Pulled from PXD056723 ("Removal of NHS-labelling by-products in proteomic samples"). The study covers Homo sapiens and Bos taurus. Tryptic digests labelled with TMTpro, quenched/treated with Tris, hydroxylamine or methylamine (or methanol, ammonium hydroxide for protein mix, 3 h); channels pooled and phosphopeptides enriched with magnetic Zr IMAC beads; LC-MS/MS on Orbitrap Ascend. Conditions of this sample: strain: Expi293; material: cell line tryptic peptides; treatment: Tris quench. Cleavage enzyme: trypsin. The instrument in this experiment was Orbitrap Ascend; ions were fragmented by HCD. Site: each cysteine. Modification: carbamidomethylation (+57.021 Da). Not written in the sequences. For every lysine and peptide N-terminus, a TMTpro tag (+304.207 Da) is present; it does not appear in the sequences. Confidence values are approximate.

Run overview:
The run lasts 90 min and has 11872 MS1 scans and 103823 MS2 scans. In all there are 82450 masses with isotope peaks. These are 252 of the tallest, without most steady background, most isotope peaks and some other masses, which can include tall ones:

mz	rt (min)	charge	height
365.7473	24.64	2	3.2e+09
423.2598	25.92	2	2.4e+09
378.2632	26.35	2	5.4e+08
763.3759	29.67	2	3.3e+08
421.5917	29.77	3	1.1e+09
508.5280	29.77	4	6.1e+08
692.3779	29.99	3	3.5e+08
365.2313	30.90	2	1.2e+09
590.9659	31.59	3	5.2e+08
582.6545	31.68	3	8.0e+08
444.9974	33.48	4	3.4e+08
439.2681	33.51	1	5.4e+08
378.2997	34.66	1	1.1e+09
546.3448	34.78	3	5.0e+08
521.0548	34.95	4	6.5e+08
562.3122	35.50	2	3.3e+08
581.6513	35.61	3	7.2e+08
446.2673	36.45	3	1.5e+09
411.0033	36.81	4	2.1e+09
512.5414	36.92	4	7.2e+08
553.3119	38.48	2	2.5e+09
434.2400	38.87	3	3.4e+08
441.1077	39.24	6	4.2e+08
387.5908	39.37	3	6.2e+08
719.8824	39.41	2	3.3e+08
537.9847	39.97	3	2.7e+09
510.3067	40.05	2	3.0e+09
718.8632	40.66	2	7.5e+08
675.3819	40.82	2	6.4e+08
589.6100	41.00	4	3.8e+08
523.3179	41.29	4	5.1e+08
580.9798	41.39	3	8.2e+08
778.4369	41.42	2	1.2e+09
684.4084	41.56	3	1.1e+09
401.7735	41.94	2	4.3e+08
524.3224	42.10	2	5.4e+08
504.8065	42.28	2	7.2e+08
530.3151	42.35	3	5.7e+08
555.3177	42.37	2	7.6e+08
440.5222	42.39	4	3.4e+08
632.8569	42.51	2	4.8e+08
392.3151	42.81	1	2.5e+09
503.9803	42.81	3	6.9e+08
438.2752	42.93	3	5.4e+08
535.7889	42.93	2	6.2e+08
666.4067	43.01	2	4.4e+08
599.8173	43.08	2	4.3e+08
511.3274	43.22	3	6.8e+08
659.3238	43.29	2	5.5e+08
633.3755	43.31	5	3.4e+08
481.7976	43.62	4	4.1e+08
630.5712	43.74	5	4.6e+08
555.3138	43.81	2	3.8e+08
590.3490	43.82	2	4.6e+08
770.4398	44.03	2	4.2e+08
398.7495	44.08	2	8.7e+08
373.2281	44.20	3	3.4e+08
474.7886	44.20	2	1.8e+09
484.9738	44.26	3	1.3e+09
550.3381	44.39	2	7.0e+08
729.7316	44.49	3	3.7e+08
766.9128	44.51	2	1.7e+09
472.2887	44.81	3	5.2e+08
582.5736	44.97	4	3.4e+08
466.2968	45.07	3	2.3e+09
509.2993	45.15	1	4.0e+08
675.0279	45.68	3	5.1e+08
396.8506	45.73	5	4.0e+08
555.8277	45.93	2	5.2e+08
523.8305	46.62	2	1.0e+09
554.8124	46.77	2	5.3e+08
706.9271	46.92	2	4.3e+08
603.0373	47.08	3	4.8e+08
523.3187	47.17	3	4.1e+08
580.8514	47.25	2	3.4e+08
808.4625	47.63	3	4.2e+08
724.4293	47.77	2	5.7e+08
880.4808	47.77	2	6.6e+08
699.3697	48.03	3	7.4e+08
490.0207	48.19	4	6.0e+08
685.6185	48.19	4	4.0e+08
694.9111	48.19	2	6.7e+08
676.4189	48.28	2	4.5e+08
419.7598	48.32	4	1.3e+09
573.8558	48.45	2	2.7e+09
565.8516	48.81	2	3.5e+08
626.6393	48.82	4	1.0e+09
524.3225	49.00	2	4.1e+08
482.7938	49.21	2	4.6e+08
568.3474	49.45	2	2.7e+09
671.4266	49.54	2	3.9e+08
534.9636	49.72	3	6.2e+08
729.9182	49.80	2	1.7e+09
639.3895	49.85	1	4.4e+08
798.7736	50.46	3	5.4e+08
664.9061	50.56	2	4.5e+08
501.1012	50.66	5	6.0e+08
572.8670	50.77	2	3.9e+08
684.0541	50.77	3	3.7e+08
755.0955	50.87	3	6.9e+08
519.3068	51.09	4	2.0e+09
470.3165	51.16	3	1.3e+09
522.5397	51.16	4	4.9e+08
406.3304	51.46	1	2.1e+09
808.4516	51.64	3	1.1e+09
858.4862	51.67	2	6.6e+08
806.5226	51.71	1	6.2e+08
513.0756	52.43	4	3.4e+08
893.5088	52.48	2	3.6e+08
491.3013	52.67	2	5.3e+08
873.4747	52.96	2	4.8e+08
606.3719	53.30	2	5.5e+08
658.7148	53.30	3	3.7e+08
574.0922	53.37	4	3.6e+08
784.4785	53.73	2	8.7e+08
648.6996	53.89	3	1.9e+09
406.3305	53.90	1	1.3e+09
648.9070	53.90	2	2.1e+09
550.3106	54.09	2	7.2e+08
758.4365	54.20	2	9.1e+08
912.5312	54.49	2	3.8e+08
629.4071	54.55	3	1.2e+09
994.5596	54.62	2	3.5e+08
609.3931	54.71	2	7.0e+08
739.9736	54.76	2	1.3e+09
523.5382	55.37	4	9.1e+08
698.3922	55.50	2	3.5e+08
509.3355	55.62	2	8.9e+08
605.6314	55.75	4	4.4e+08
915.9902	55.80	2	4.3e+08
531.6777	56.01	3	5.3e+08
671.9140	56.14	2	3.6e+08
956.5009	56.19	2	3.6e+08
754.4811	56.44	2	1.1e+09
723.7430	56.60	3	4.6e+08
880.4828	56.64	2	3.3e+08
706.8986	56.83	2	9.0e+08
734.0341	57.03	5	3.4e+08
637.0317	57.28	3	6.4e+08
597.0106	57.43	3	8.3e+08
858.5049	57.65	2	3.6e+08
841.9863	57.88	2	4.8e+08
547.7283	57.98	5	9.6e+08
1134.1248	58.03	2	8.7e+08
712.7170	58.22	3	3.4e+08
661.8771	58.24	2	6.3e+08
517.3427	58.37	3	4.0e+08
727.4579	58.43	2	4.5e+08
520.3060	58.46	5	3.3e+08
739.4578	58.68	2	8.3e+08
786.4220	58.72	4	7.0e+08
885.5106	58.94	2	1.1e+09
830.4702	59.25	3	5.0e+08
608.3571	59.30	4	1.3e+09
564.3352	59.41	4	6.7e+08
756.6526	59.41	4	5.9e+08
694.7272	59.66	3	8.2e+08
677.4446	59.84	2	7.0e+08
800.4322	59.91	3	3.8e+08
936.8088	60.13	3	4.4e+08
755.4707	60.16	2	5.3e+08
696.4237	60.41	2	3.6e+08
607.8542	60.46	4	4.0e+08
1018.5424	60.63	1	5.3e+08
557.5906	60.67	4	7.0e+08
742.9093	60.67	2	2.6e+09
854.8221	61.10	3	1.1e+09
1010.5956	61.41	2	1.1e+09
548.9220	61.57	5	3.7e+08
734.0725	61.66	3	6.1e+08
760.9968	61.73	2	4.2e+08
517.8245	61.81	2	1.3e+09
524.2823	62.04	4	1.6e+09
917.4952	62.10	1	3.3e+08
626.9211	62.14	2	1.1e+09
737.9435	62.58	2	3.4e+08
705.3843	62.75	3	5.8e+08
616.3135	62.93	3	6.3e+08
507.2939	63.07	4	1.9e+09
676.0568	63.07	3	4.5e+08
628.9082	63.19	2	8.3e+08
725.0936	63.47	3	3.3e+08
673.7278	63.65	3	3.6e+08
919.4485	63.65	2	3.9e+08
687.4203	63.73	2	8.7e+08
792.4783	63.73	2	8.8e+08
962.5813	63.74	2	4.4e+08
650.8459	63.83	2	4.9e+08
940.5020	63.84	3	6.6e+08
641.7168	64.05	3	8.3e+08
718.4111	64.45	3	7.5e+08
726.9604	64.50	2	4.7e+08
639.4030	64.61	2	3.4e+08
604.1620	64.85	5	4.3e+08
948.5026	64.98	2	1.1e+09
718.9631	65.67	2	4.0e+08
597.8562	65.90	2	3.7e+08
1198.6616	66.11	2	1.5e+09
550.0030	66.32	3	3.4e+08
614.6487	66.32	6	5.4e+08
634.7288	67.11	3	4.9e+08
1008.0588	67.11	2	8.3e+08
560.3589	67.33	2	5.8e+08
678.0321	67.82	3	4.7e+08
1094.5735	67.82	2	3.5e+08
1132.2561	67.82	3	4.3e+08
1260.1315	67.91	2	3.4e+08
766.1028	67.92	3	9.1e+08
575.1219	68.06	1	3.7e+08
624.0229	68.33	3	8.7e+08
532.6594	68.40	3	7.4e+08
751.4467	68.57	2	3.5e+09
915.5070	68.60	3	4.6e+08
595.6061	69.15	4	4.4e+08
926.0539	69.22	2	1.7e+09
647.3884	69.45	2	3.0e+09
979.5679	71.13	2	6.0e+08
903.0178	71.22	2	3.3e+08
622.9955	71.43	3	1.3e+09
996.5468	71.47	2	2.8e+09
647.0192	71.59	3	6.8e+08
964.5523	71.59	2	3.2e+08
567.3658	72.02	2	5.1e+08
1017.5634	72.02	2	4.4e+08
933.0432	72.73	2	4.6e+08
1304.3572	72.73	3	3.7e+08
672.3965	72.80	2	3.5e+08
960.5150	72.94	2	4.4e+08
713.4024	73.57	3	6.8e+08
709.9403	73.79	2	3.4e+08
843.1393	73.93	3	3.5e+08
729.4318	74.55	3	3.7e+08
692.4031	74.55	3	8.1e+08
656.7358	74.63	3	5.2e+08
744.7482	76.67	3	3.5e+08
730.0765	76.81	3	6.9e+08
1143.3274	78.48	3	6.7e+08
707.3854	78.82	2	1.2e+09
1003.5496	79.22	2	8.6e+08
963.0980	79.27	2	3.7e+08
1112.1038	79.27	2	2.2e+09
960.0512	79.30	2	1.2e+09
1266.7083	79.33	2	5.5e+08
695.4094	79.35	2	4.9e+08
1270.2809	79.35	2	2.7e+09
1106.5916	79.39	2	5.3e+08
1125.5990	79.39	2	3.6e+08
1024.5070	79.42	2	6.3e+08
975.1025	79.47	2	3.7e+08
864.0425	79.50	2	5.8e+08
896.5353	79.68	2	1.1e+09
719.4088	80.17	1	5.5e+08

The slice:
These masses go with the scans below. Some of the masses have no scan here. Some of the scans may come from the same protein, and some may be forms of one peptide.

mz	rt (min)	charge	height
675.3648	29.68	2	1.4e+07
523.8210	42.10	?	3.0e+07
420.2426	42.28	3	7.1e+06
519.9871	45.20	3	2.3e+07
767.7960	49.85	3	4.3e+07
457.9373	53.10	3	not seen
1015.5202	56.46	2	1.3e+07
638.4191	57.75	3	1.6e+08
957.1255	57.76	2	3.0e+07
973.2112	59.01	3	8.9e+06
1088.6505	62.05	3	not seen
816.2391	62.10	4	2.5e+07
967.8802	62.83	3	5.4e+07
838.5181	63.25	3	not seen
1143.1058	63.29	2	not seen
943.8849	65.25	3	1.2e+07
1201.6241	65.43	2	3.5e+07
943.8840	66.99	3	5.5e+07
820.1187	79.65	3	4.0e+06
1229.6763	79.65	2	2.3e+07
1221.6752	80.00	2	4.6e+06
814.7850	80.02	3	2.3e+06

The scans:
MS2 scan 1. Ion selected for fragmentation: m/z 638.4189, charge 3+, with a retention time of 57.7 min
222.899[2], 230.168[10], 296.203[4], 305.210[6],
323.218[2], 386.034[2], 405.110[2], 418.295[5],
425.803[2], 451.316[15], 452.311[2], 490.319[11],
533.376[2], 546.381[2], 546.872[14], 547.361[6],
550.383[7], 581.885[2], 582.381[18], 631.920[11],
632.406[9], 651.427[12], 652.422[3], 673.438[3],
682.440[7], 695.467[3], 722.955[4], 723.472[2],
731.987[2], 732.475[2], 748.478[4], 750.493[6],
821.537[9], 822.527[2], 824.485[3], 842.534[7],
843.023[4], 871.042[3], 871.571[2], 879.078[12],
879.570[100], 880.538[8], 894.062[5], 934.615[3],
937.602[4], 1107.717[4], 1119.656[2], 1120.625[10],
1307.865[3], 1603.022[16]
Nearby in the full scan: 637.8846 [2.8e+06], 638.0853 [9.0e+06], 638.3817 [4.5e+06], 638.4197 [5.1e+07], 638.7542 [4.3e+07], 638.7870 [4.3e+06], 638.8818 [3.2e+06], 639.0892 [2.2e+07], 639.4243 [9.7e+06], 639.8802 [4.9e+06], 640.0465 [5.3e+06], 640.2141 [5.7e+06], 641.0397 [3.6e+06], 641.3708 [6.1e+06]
Candidates:
1. IKEIAVTVK [secure]
Annotation:
  305.210 whole tag
  418.295 b1
  425.803 b2(2+)
  451.316 y1
  490.319 b3(2+)
  546.872 b4(2+)
  550.383 y2
  582.381 b5(2+)
  631.920 b6(2+)
  632.406 precursor-H2O(3+)
  651.427 y3
  673.438 b7-H2O(2+)
  682.440 b7(2+)
  722.955 b8-H2O(2+)
  723.472 b8-NH3(2+)
  731.987 b8(2+)
  732.475 y4-H2O
  748.478 y8(2+)
  750.493 y4
  821.537 y5
  934.615 y6

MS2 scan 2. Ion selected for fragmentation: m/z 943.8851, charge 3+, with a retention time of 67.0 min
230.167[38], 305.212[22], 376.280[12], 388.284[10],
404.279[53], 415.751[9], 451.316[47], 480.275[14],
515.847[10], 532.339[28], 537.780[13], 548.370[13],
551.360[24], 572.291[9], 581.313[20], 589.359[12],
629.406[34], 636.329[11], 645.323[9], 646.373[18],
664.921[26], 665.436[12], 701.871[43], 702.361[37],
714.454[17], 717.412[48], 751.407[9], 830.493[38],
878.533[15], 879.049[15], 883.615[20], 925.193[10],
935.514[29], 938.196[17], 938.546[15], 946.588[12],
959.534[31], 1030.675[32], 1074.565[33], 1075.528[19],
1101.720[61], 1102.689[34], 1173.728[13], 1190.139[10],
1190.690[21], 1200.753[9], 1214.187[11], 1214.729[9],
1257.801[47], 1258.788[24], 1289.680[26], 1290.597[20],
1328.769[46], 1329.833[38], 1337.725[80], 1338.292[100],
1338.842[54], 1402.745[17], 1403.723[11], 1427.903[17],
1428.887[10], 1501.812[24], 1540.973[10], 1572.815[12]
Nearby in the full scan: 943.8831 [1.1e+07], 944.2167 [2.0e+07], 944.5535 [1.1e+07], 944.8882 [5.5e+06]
Candidates:
1. VQGGALEDSQLVAGVAFKK [secure]
Annotation:
  305.212 whole tag
  376.280 a1
  404.279 b1
  451.316 y1
  515.847 y3(2+)
  532.339 b2
  551.360 y4(2+)
  589.359 b3
  629.406 y6(2+)
  646.373 b4
  664.921 y7(2+)
  714.454 y8(2+)
  717.412 b5
  830.493 b6
  878.533 y11(2+)
  883.615 y2
  938.196 precursor-NH3(3+)
  959.534 b7
  1030.675 y3
  1074.565 b8
  1101.720 y4
  1257.801 y6
  1289.680 b10
  1402.745 b11
  1427.903 y8
  1501.812 b12
  1540.973 y9
  1572.815 b13

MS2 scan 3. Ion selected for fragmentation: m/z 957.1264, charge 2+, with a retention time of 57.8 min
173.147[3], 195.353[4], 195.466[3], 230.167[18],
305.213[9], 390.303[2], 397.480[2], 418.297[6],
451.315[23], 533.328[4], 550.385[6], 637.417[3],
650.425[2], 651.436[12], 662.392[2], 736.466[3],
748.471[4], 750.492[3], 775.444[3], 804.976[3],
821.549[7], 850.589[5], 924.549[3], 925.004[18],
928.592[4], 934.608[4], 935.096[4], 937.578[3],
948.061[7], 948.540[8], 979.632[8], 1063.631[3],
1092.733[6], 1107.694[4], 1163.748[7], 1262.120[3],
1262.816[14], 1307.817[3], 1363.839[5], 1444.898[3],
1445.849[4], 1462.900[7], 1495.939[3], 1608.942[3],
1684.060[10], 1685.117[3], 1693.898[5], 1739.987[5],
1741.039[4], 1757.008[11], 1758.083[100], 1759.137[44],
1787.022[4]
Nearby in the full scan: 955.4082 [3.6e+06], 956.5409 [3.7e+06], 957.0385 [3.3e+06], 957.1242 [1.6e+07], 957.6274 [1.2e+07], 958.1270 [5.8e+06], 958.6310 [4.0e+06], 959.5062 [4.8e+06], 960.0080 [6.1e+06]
Same neutral mass as scan 1, at another charge and at about the same time. Shared peaks include that scan's b1, y1, y2, y3, y4, y5, y6 and y8(2+).
Candidates:
1. IKEIAVTVK [secure]
Annotation:
  305.213 whole tag
  390.303 a1
  418.297 b1
  451.315 y1
  550.385 y2
  651.436 y3
  748.471 y8(2+)
  750.492 y4
  821.549 y5
  850.589 b2
  934.608 y6
  979.632 b3
  1092.733 b4
  1163.748 b5
  1262.816 b6
  1363.839 b7
  1444.898 b8-H2O
  1495.939 y8

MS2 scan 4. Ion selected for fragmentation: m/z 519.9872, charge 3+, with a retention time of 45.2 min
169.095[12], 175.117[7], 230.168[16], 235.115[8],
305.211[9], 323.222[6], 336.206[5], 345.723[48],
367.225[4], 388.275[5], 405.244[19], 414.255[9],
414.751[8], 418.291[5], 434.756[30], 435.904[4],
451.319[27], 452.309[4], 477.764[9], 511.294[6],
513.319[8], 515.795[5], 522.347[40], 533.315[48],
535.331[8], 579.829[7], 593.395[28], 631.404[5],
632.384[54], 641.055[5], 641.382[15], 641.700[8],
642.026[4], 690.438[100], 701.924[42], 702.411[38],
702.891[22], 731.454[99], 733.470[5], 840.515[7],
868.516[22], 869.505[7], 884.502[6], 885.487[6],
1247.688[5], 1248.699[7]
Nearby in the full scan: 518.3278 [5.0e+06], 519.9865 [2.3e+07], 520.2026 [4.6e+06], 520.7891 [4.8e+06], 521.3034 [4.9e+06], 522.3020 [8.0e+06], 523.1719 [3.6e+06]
Candidates:
1. LDVVHPAAK [secure]
Annotation:
  169.095 int(PA)
  235.115 int(HP)
  305.211 whole tag
  345.723 y4(2+)
  414.255 y5(2+)
  418.291 b1
  434.756 b5(2+)
  451.319 y1
  513.319 y7(2+)
  522.347 y2
  533.315 b2
  593.395 y3
  632.384 b3
  690.438 y4
  731.454 b4
  840.515 a5
  868.516 b5

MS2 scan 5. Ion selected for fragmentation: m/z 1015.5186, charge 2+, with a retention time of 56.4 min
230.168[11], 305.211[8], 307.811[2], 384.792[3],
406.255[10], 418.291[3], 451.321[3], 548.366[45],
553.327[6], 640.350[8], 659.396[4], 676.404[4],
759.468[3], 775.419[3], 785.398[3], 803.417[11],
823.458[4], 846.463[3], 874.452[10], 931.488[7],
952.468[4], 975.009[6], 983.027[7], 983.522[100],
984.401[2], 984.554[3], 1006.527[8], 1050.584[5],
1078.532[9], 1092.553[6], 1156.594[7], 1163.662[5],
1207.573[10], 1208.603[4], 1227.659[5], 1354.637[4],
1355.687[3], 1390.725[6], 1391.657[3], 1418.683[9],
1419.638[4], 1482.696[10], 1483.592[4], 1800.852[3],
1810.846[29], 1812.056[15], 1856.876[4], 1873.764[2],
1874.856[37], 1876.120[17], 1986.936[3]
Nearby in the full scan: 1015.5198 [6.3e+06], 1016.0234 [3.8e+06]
Candidates:
1. TFSYAGFEM(+15.99)QPK [secure]
Annotation:
  305.211 whole tag
  406.255 b1
  451.321 y1
  548.366 y2
  553.327 b2
  640.350 b3
  659.396 y3-NH3
  775.419 a4
  785.398 b4-H2O
  803.417 b4
  823.458 y4
  846.463 a5
  874.452 b5
  931.488 b6
  983.522 precursor-CH4SO(2+)
  1006.527 precursor-H2O(2+)
  1078.532 b7
  1156.594 y7
  1207.573 b8
  1227.659 y8
  1354.637 b9
  1390.725 y9
  1418.683 b10-CH4SO
  1482.696 b10

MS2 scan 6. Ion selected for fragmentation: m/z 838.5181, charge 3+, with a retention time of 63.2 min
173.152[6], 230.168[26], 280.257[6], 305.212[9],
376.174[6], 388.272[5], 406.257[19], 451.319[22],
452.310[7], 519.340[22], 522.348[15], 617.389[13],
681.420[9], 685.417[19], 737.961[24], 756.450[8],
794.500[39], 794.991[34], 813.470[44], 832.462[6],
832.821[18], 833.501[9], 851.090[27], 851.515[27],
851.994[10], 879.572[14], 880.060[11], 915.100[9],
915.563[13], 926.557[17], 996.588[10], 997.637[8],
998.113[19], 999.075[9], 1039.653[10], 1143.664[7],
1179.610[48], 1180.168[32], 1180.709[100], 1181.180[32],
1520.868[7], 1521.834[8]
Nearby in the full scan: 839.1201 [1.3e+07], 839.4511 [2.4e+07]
Candidates:
1. TIPGKQQLLIGAYAK [secure]
Annotation:
  305.212 whole tag
  406.257 b1
  451.319 y1
  519.340 b2
  522.348 y2
  617.389 b6(2+)
  681.420 b7(2+)
  685.417 y3
  737.961 b8(2+)
  756.450 y4
  794.500 b9(2+)
  813.470 y5
  879.572 b11(2+)
  926.557 y6
  996.588 b13(2+)
  998.113 y13(2+)
  1039.653 y7

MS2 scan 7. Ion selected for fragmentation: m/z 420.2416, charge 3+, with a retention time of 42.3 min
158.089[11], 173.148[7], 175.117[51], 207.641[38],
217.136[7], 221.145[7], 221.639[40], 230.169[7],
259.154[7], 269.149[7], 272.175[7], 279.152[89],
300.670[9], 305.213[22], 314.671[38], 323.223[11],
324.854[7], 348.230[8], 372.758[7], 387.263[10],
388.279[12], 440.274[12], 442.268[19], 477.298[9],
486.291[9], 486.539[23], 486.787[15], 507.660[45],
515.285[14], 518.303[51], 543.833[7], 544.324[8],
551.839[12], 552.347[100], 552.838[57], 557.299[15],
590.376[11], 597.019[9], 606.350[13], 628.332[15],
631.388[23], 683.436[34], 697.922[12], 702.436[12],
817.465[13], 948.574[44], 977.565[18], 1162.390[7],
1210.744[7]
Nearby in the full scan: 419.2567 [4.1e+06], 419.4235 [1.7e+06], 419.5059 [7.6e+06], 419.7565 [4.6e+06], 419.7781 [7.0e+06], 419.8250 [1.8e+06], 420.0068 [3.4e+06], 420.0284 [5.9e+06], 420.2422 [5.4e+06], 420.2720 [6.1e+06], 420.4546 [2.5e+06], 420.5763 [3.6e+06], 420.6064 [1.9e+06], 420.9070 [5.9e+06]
Candidates:
1. HDAIMIVR [probable]
Annotation:
  158.089 y1-NH3
  175.117 y1
  221.639 b1(2+)
  279.152 b2(2+)
  305.213 whole tag
  314.671 b3(2+)
  387.263 y3
  442.268 b1
  518.303 y4
  557.299 b2
  628.332 b3
  631.388 y5
  702.436 y6
  817.465 y7

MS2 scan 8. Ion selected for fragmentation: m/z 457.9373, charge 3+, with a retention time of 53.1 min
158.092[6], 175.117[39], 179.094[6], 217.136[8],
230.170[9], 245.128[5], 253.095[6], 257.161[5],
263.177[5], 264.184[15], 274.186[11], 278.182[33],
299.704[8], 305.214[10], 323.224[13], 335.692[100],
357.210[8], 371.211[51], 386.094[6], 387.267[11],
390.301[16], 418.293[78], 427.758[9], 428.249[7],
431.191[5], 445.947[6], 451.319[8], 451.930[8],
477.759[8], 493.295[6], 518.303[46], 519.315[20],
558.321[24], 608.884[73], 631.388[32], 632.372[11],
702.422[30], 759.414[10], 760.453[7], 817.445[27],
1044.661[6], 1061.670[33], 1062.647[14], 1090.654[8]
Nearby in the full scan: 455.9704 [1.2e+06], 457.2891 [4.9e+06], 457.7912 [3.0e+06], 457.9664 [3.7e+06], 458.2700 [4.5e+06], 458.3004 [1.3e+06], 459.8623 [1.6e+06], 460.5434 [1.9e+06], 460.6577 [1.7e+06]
Against scan 7, this peptide measures about 113.09 Da heavier. Shared peaks include scan 7's y1, y3, y4, y5 and y6. Shifted by that mass, divided by the ion's charge: that scan's b1(2+) to 278.182 (b2(2+) here), b2(2+) to 335.692 (b3(2+) here), b3(2+) to 371.211 (b4(2+) here).
Candidates:
1. LHDAIMIVR [secure]
Annotation:
  158.092 y1-NH3
  175.117 y1
  217.136 int(IM-CO)
  245.128 int(IM)
  257.161 y2-NH3
  274.186 y2
  278.182 b2(2+)
  335.692 b3(2+)
  371.211 b4(2+)
  387.267 y3
  390.301 a1
  418.293 b1
  427.758 b5(2+)
  431.191 int(DAIM)
  451.930 precursor-H2O(3+)
  477.759 y8(2+)
  518.303 y4
  631.388 y5
  702.422 y6
  817.445 y7

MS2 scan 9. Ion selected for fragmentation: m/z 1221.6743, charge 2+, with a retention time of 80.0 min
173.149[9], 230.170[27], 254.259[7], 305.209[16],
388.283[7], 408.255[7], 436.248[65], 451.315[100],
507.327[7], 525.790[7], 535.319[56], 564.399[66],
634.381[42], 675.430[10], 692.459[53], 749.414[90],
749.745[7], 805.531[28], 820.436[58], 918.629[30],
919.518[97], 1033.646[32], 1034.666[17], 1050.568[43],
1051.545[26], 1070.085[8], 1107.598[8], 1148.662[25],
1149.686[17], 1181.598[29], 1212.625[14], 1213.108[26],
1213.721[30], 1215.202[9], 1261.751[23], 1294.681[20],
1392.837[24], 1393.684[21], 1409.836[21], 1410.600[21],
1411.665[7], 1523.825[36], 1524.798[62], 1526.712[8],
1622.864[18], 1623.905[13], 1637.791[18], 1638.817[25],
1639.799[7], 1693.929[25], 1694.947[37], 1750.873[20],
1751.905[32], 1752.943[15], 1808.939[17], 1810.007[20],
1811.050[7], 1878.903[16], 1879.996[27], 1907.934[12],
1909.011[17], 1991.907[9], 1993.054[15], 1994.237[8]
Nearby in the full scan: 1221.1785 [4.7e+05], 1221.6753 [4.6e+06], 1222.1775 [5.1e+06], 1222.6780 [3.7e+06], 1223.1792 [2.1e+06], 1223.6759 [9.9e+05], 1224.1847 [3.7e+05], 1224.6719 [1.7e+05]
Candidates:
1. MVVDAVMMLDDLLQLK [secure]
Annotation:
  305.209 whole tag
  408.255 a1
  436.248 b1
  451.315 y1
  507.327 a2
  535.319 b2
  564.399 y2
  634.381 b3
  675.430 y3-NH3
  692.459 y3
  749.414 b4
  805.531 y4
  820.436 b5
  918.629 y5
  919.518 b6
  1033.646 y6
  1050.568 b7
  1148.662 y7
  1181.598 b8
  1261.751 y8
  1294.681 b9
  1523.825 y10
  1637.791 b12
  1693.929 y12
  1750.873 b13
  1808.939 y13

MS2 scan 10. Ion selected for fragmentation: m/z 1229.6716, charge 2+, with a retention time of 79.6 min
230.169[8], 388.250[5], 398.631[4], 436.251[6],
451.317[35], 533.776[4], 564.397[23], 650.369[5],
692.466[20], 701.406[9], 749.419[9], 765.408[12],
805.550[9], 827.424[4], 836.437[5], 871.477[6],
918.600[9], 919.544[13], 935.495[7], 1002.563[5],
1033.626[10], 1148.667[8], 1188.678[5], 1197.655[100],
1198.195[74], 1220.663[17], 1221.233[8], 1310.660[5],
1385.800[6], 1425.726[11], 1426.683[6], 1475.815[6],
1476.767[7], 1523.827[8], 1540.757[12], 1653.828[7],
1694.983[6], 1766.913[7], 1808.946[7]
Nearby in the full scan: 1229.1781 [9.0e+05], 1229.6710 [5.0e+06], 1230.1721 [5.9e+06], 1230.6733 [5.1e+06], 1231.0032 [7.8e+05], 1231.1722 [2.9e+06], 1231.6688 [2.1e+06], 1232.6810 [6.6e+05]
Against scan 9, the neutral mass is about 15.99 Da heavier. Shared peaks include scan 9's y1, y2, y3, y4, y7, y10 and y13. Moved by the same mass: that scan's b3 to 650.369, b4 to 765.408, b5 to 836.437, b6 to 935.495, b9 to 1310.660.
Candidates:
1. M(+15.99)VVDAVMMLDDLLQLK [probable]
2. MVVDAVM(+15.99)MLDDLLQLK [outside chance]
Positional isomers that this scan does not fully resolve.
Annotation (first sequence):
  451.317 y1
  564.397 y2
  650.369 b3
  692.466 y3
  701.406 b4-CH4SO
  765.408 b4
  805.550 y4
  836.437 b5
  935.495 b6
  1148.667 y7
  1220.663 precursor-H2O(2+)
  1310.660 b9
  1425.726 b10
  1523.827 y10
  1540.757 b11
  1653.828 b12
  1766.913 b13
  1808.946 y13

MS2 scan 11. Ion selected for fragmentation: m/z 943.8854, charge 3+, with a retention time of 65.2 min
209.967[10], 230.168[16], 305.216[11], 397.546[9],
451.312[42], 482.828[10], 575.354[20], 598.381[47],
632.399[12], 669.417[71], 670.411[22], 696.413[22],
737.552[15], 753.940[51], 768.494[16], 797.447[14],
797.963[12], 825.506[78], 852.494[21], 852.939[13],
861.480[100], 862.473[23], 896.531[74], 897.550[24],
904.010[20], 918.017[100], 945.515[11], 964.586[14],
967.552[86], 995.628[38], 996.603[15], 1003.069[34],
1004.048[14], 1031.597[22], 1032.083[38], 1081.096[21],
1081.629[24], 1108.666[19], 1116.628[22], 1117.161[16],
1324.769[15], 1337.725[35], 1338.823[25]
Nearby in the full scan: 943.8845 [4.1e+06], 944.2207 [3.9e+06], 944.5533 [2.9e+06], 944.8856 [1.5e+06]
Candidates:
1. KVQGGALEDSQLVAGVAFK [secure]
Annotation:
  451.312 y1
  482.828 b3(2+)
  575.354 b6(2+)
  598.381 y2
  669.417 y3
  696.413 b8(2+)
  753.940 b9(2+)
  768.494 y4
  797.447 b10(2+)
  825.506 y5
  861.480 b11(2+)
  896.531 y6
  918.017 b12(2+)
  967.552 b13(2+)
  995.628 y7
  1003.069 b14(2+)
  1031.597 b15(2+)
  1081.096 b16(2+)
  1116.628 b17(2+)

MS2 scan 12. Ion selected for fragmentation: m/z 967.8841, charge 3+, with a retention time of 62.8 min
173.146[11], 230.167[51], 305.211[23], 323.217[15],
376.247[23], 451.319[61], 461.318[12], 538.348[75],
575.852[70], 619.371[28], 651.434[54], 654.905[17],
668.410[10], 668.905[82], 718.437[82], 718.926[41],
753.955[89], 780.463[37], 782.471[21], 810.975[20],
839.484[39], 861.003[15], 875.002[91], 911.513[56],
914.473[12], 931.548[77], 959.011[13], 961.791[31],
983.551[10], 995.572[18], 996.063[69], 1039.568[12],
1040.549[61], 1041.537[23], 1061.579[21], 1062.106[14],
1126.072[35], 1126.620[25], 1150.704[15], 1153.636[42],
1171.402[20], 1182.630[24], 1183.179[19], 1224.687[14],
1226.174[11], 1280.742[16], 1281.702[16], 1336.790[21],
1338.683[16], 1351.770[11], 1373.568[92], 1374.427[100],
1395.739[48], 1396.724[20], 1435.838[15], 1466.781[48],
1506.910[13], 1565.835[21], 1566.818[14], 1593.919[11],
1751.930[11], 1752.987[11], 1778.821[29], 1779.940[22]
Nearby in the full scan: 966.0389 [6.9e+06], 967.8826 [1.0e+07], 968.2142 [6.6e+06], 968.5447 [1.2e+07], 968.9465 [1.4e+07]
Candidates:
1. AIKNDSVVAGGGAIEMELSK [secure]
Annotation:
  305.211 whole tag
  376.247 b1
  451.319 y1
  461.318 b3(2+)
  538.348 y2
  575.852 b5(2+)
  619.371 b6(2+)
  651.434 y3
  668.905 b7(2+)
  718.437 b8(2+)
  753.955 b9(2+)
  780.463 y4
  782.471 b10(2+)
  810.975 b11(2+)
  839.484 b12(2+)
  875.002 b13(2+)
  911.513 y5
  931.548 b14(2+)
  996.063 b15(2+)
  1040.549 y6
  1061.579 b16(2+)
  1150.704 b5
  1153.636 y7
  1182.630 b18(2+)
  1224.687 y8
  1226.174 b19(2+)
  1281.702 y9
  1336.790 b7
  1395.739 y11
  1466.781 y12
  1506.910 b9
  1565.835 y13
  1751.930 y15

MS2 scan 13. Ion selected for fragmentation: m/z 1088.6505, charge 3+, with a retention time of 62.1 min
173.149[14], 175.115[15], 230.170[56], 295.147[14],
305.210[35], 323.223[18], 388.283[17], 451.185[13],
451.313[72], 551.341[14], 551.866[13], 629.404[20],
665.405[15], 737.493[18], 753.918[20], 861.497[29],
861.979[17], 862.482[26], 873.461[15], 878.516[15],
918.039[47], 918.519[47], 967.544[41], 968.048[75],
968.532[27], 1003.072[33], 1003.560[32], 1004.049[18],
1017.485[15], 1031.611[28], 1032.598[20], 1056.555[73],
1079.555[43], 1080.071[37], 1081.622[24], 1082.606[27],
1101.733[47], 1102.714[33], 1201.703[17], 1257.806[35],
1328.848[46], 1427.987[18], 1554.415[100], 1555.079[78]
Candidates:
1. KVQ(+0.98)GGALEDSQLVAGVAFKK via the M+1 peak [outside chance]
2. KVQGGALEDSQ(+0.98)LVAGVAFKK via the M+1 peak [outside chance]
3. KVQGGALEDSQLVAGVAFKK via the M+2 peak [outside chance]
Either deamidation, or the instrument picked a heavier isotope.
Annotation (first sequence):
  305.210 whole tag
  451.313 y1
  629.404 y6(2+)
  861.979 b11(2+)
  862.482 b11(2+) 13C
  918.519 b12(2+)
  968.048 b13(2+)
  1003.560 b14(2+)
  1081.622 b16(2+)
  1101.733 y4
  1257.806 y6
  1328.848 y7

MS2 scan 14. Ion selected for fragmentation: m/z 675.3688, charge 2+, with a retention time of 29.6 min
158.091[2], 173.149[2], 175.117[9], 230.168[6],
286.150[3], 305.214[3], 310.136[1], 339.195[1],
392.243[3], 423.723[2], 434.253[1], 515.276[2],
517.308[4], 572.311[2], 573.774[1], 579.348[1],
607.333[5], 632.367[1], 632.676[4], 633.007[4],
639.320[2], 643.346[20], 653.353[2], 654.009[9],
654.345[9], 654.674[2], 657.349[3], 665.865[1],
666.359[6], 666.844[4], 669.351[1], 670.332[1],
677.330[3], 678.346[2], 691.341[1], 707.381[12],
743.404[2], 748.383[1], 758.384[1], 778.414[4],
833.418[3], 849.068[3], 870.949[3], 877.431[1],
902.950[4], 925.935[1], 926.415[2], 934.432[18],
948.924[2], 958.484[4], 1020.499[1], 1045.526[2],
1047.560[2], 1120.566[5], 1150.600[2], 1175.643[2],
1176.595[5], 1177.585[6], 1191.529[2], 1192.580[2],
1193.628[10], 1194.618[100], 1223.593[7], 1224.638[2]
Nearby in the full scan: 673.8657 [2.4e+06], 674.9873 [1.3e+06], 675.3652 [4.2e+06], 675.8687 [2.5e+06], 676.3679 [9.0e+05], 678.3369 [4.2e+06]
Candidates:
1. STVDAPTAAGR [secure]
Annotation:
  158.091 y1-NH3
  175.117 y1
  286.150 y3-NH3
  305.214 whole tag
  392.243 b1
  572.311 y6
  643.346 y7
  666.359 precursor-H2O(2+)
  666.844 precursor-NH3(2+)
  707.381 b4
  758.384 y8
  778.414 b5
  958.484 y10
  1047.560 b8

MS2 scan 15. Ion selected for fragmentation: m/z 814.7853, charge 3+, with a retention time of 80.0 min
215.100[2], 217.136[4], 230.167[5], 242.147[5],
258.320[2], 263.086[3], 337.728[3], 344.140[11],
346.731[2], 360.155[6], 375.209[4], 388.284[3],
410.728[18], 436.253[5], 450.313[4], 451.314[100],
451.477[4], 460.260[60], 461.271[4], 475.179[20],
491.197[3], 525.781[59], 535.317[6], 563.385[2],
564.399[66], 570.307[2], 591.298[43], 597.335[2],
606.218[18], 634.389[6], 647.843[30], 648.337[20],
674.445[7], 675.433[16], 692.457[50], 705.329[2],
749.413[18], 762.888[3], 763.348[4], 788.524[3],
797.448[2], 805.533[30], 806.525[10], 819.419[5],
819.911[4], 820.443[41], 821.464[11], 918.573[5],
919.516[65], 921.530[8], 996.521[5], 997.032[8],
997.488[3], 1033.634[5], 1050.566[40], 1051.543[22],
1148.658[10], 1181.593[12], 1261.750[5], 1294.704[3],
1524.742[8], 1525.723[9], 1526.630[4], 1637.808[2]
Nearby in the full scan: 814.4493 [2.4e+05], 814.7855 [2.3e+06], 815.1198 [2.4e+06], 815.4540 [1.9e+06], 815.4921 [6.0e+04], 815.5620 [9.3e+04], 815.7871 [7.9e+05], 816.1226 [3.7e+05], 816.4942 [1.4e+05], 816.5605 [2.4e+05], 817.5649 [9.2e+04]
Same neutral mass as scan 9, in a different charge state and at about the same time. Shared peaks include that scan's b12, y1, y2, y3, y4, y6, y7 and y8.
Candidates:
1. MVVDAVMMLDDLLQLK [secure]
Annotation:
  215.100 int(VD)
  242.147 int(LQ)
  263.086 int(MM)
  344.140 int(LDD)
  346.731 y3(2+)
  360.155 int(MLD)
  436.253 b1
  451.314 y1
  475.179 int(MLDD)
  491.197 int(MMLD)
  535.317 b2
  564.399 y2
  634.389 b3
  674.445 y3-H2O
  675.433 y3-NH3
  692.457 y3
  749.413 b4
  788.524 y4-NH3
  805.533 y4
  820.443 b5
  919.516 b6
  1033.634 y6
  1050.566 b7
  1148.658 y7
  1181.593 b8
  1261.750 y8
  1294.704 b9
  1524.742 b11
  1637.808 b12

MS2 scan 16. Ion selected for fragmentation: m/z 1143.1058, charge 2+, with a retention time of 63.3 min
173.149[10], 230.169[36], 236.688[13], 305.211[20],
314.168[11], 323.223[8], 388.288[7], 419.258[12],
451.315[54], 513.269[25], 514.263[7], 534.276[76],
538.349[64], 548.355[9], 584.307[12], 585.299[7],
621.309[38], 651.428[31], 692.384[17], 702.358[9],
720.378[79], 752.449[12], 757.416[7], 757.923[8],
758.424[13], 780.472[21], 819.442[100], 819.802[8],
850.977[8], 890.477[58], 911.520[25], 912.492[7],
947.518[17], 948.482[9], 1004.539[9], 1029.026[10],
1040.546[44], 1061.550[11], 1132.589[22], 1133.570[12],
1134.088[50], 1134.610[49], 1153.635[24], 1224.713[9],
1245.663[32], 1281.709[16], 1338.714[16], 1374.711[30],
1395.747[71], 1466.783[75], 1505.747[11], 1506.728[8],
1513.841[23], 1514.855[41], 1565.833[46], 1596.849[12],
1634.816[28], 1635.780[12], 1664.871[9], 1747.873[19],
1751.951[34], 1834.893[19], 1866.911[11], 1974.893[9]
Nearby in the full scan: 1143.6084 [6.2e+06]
Compared with scan 12, this peptide measures about 616.43 Da lighter. Recurring here: scan 12's y5, y6, y7, y9, y11, y12, y13 and y15. Shifted by that mass: scan 12's b5 to 534.276 (b2 here), b9 to 890.477 (b6 here).
Candidates:
1. NDSVVAGGGAIEMELSK [secure]
Annotation:
  305.211 whole tag
  314.168 int(AIE)
  419.258 b1
  451.315 y1
  534.276 b2
  538.349 y2
  621.309 b3
  651.428 y3
  692.384 a4
  702.358 b4-H2O
  720.378 b4
  780.472 y4
  819.442 b5
  890.477 b6
  911.520 y5
  947.518 b7
  1004.539 b8
  1040.546 y6
  1061.550 b9
  1132.589 b10
  1134.088 precursor-H2O(2+)
  1134.610 precursor-NH3(2+)
  1153.635 y7
  1245.663 b11
  1281.709 y9
  1338.714 y10
  1374.711 b12
  1395.747 y11
  1466.783 y12
  1505.747 b13
  1565.833 y13
  1634.816 b14
  1747.873 b15
  1751.951 y15
  1834.893 b16

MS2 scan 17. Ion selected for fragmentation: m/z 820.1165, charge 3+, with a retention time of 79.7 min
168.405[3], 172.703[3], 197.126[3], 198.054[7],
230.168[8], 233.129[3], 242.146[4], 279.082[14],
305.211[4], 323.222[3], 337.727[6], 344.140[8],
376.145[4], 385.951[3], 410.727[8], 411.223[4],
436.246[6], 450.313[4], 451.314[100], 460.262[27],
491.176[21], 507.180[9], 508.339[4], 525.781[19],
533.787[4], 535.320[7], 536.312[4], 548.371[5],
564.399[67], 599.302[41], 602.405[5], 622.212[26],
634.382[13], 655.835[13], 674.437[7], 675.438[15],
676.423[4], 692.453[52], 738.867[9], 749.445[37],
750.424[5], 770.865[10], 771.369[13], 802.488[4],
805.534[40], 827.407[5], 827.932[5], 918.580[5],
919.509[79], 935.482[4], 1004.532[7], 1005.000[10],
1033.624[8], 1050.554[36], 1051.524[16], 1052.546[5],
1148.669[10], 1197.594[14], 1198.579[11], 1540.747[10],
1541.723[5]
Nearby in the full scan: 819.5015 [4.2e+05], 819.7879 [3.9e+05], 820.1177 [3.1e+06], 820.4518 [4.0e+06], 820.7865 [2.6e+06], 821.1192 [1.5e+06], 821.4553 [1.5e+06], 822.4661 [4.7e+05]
Same neutral mass as scan 10, in a different charge state and at about the same time. A modification may sit on another residue here, which would move the fragments between the two sites. The peaks in common include that scan's y1, y2, y3, y4 and y7.
Candidates:
1. MVVDAVMM(+15.99)LDDLLQLK [secure]
Annotation:
  242.146 int(LQ)
  279.082 int(MM(+15.99))
  305.211 whole tag
  344.140 int(LDD)
  436.246 b1
  451.314 y1
  491.176 int(M(+15.99)LDD)
  535.320 b2
  564.399 y2
  634.382 b3
  675.438 y3-NH3
  692.453 y3
  805.534 y4
  919.509 b6
  1050.554 b7
  1148.669 y7
  1197.594 b8

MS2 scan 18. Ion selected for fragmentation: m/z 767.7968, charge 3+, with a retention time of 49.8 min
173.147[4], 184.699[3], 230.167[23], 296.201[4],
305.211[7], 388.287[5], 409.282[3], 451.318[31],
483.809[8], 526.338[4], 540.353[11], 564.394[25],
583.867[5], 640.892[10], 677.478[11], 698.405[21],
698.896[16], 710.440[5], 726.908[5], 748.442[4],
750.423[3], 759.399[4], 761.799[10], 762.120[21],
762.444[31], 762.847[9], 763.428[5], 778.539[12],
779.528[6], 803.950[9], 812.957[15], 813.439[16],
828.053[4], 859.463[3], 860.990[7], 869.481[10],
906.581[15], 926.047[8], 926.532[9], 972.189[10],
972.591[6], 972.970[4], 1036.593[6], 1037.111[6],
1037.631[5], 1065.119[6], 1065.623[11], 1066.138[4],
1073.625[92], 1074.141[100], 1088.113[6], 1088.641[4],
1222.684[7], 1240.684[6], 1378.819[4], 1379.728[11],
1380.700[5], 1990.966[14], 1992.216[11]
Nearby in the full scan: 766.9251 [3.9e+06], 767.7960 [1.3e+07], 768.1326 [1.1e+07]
Candidates:
1. GKATISNDGATILK [secure]
Annotation:
  305.211 whole tag
  451.318 y1
  483.809 b4(2+)
  540.353 b5(2+)
  564.394 y2
  583.867 b6(2+)
  640.892 b7(2+)
  677.478 y3
  698.405 b8(2+)
  726.908 b9(2+)
  761.799 precursor-H2O(3+)
  762.120 precursor-NH3(3+)
  762.444 b10(2+)
  778.539 y4
  803.950 b11-H2O(2+)
  812.957 b11(2+)
  860.990 b12-NH3(2+)
  869.481 b12(2+)
  906.581 y6
  926.047 b13(2+)
  1222.684 y9

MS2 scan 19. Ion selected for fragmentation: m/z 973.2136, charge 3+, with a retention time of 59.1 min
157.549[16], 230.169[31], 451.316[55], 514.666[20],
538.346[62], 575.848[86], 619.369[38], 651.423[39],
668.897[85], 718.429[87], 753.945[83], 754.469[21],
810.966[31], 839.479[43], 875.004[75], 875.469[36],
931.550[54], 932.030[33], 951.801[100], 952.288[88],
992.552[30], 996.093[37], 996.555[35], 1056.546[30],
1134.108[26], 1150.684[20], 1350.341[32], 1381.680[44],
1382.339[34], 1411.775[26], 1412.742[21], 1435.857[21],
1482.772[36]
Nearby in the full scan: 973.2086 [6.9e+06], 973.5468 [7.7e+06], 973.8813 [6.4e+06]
Against scan 12, the neutral mass is about 15.99 Da heavier. Shared peaks include scan 12's b9(2+), b11(2+), b12(2+), b13(2+), b14(2+), y1, y2 and y3. Shifted by that mass: scan 12's y6 to 1056.546, y12 to 1482.772.
Candidates:
1. AIKNDSVVAGGGAIEM(+15.99)ELSK [secure]
Annotation:
  451.316 y1
  538.346 y2
  575.848 b5(2+)
  619.369 b6(2+)
  651.423 y3
  668.897 b7(2+)
  718.429 b8(2+)
  753.945 b9(2+)
  810.966 b11(2+)
  839.479 b12(2+)
  875.004 b13(2+)
  875.469 y15-H2O(2+)
  931.550 b14(2+)
  992.552 y6-CH4SO
  996.093 b15(2+)
  1056.546 y6
  1134.108 b17(2+)
  1150.684 b5
  1435.857 b8
  1482.772 y12

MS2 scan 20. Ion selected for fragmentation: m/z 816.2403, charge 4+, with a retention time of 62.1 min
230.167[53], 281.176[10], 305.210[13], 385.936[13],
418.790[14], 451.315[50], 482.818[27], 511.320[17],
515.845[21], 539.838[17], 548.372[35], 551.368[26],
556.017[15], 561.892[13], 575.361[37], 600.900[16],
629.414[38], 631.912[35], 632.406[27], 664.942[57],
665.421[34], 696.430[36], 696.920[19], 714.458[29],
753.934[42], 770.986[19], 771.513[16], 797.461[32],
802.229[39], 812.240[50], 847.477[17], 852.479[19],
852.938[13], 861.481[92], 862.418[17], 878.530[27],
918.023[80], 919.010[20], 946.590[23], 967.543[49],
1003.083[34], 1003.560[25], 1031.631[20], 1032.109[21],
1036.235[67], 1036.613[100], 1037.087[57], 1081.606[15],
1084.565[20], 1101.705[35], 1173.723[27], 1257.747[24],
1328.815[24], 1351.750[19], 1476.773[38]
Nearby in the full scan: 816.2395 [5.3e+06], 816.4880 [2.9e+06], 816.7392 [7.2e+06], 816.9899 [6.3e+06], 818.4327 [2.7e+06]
Relative to scan 11, this peptide measures about 432.30 Da heavier. Recurring here: that scan's b8(2+), b9(2+), b10(2+), b11(2+), b12(2+), b13(2+), b14(2+) and y1. Moved by the same mass: that scan's y3 to 1101.705 (y4 here).
Candidates:
1. KVQGGALEDSQLVAGVAFKK [secure]
Annotation:
  305.210 whole tag
  418.790 b2(2+)
  451.315 y1
  482.818 b3(2+)
  515.845 y3(2+)
  539.838 b5(2+)
  551.368 y4(2+)
  575.361 b6(2+)
  600.900 y5(2+)
  629.414 y6(2+)
  631.912 b7(2+)
  664.942 y7(2+)
  696.430 b8(2+)
  714.458 y8(2+)
  753.934 b9(2+)
  797.461 b10(2+)
  852.479 b11-H2O(2+)
  861.481 b11(2+)
  878.530 y11(2+)
  918.023 b12(2+)
  967.543 b13(2+)
  1003.083 b14(2+)
  1101.705 y4

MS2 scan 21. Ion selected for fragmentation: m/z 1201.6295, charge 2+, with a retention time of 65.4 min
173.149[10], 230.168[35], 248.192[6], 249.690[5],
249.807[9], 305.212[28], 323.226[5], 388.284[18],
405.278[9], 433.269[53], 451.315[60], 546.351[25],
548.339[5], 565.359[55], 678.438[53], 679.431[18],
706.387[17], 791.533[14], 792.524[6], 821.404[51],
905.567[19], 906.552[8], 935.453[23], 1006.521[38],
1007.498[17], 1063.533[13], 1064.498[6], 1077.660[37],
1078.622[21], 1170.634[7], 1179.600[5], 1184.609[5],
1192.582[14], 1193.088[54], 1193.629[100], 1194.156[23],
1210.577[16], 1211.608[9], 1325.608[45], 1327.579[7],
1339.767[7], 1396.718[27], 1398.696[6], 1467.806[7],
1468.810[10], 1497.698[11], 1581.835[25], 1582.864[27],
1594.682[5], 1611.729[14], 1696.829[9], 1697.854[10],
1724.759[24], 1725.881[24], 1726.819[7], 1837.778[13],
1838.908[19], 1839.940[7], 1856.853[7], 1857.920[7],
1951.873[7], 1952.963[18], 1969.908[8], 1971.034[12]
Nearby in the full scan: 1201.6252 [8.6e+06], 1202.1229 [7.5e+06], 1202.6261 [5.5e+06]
Candidates:
1. QLCDNAGFDATNILNK [secure]
Annotation:
  305.212 whole tag
  405.278 a1
  433.269 b1
  451.315 y1
  546.351 b2
  548.339 y2-NH3
  565.359 y2
  678.438 y3
  706.387 b3
  791.533 y4
  821.404 b4
  905.567 y5
  935.453 b5
  1063.533 b7
  1077.660 y7
  1192.582 b8-H2O
  1210.577 b8
  1325.608 b9
  1339.767 y9
  1467.806 y11
  1468.810 y11 13C
  1497.698 b11
  1581.835 y12
  1594.682 b12-NH3
  1611.729 b12
  1838.908 y14-H2O
  1952.963 y15-NH3

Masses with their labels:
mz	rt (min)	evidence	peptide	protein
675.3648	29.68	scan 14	STVDAPTAAGR	CCT7
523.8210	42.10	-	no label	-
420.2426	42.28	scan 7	HDAIMIVR	CCT7
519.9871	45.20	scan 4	LDVVHPAAK	CCT7
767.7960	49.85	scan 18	GKATISNDGATILK	CCT7
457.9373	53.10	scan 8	LHDAIMIVR	CCT7
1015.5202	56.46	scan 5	TFSYAGFEM(+15.99)QPK	CCT7
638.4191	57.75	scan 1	IKEIAVTVK	CCT7
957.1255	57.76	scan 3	IKEIAVTVK	CCT7
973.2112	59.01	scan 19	AIKNDSVVAGGGAIEM(+15.99)ELSK	CCT7
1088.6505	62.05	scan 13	KVQ(+0.98)GGALEDSQLVAGVAFKK via the M+1 peak (only a guess)	CCT7, if the peptide is right
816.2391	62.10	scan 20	KVQGGALEDSQLVAGVAFKK	CCT7
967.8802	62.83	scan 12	AIKNDSVVAGGGAIEMELSK	CCT7
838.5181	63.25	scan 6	TIPGKQQLLIGAYAK	CCT7
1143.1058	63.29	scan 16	NDSVVAGGGAIEMELSK	CCT7
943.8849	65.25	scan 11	KVQGGALEDSQLVAGVAFK	CCT7
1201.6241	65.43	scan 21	QLCDNAGFDATNILNK	CCT7
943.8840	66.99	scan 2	VQGGALEDSQLVAGVAFKK	CCT7
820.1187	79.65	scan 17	MVVDAVMM(+15.99)LDDLLQLK	CCT7
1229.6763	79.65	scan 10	M(+15.99)VVDAVMMLDDLLQLK (site uncertain)	CCT7
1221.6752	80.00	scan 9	MVVDAVMMLDDLLQLK	CCT7
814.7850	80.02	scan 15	MVVDAVMMLDDLLQLK	CCT7

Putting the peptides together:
- Scans 1, 2, 3, 4, 5, 6, 7, 8, 9, 10, 11, 12, 14, 15, 16, 17, 18, 19, 20 and 21: 15 peptides of T-complex protein 1 subunit eta (CCT7, Q99832). These scans cover residues 54-67, 69-77, 136-144, 178-193, 199-230, 389-397, 399-418, 426-440, 448-463 and 525-535 of its 543 residues. Scan 13 may belong here too.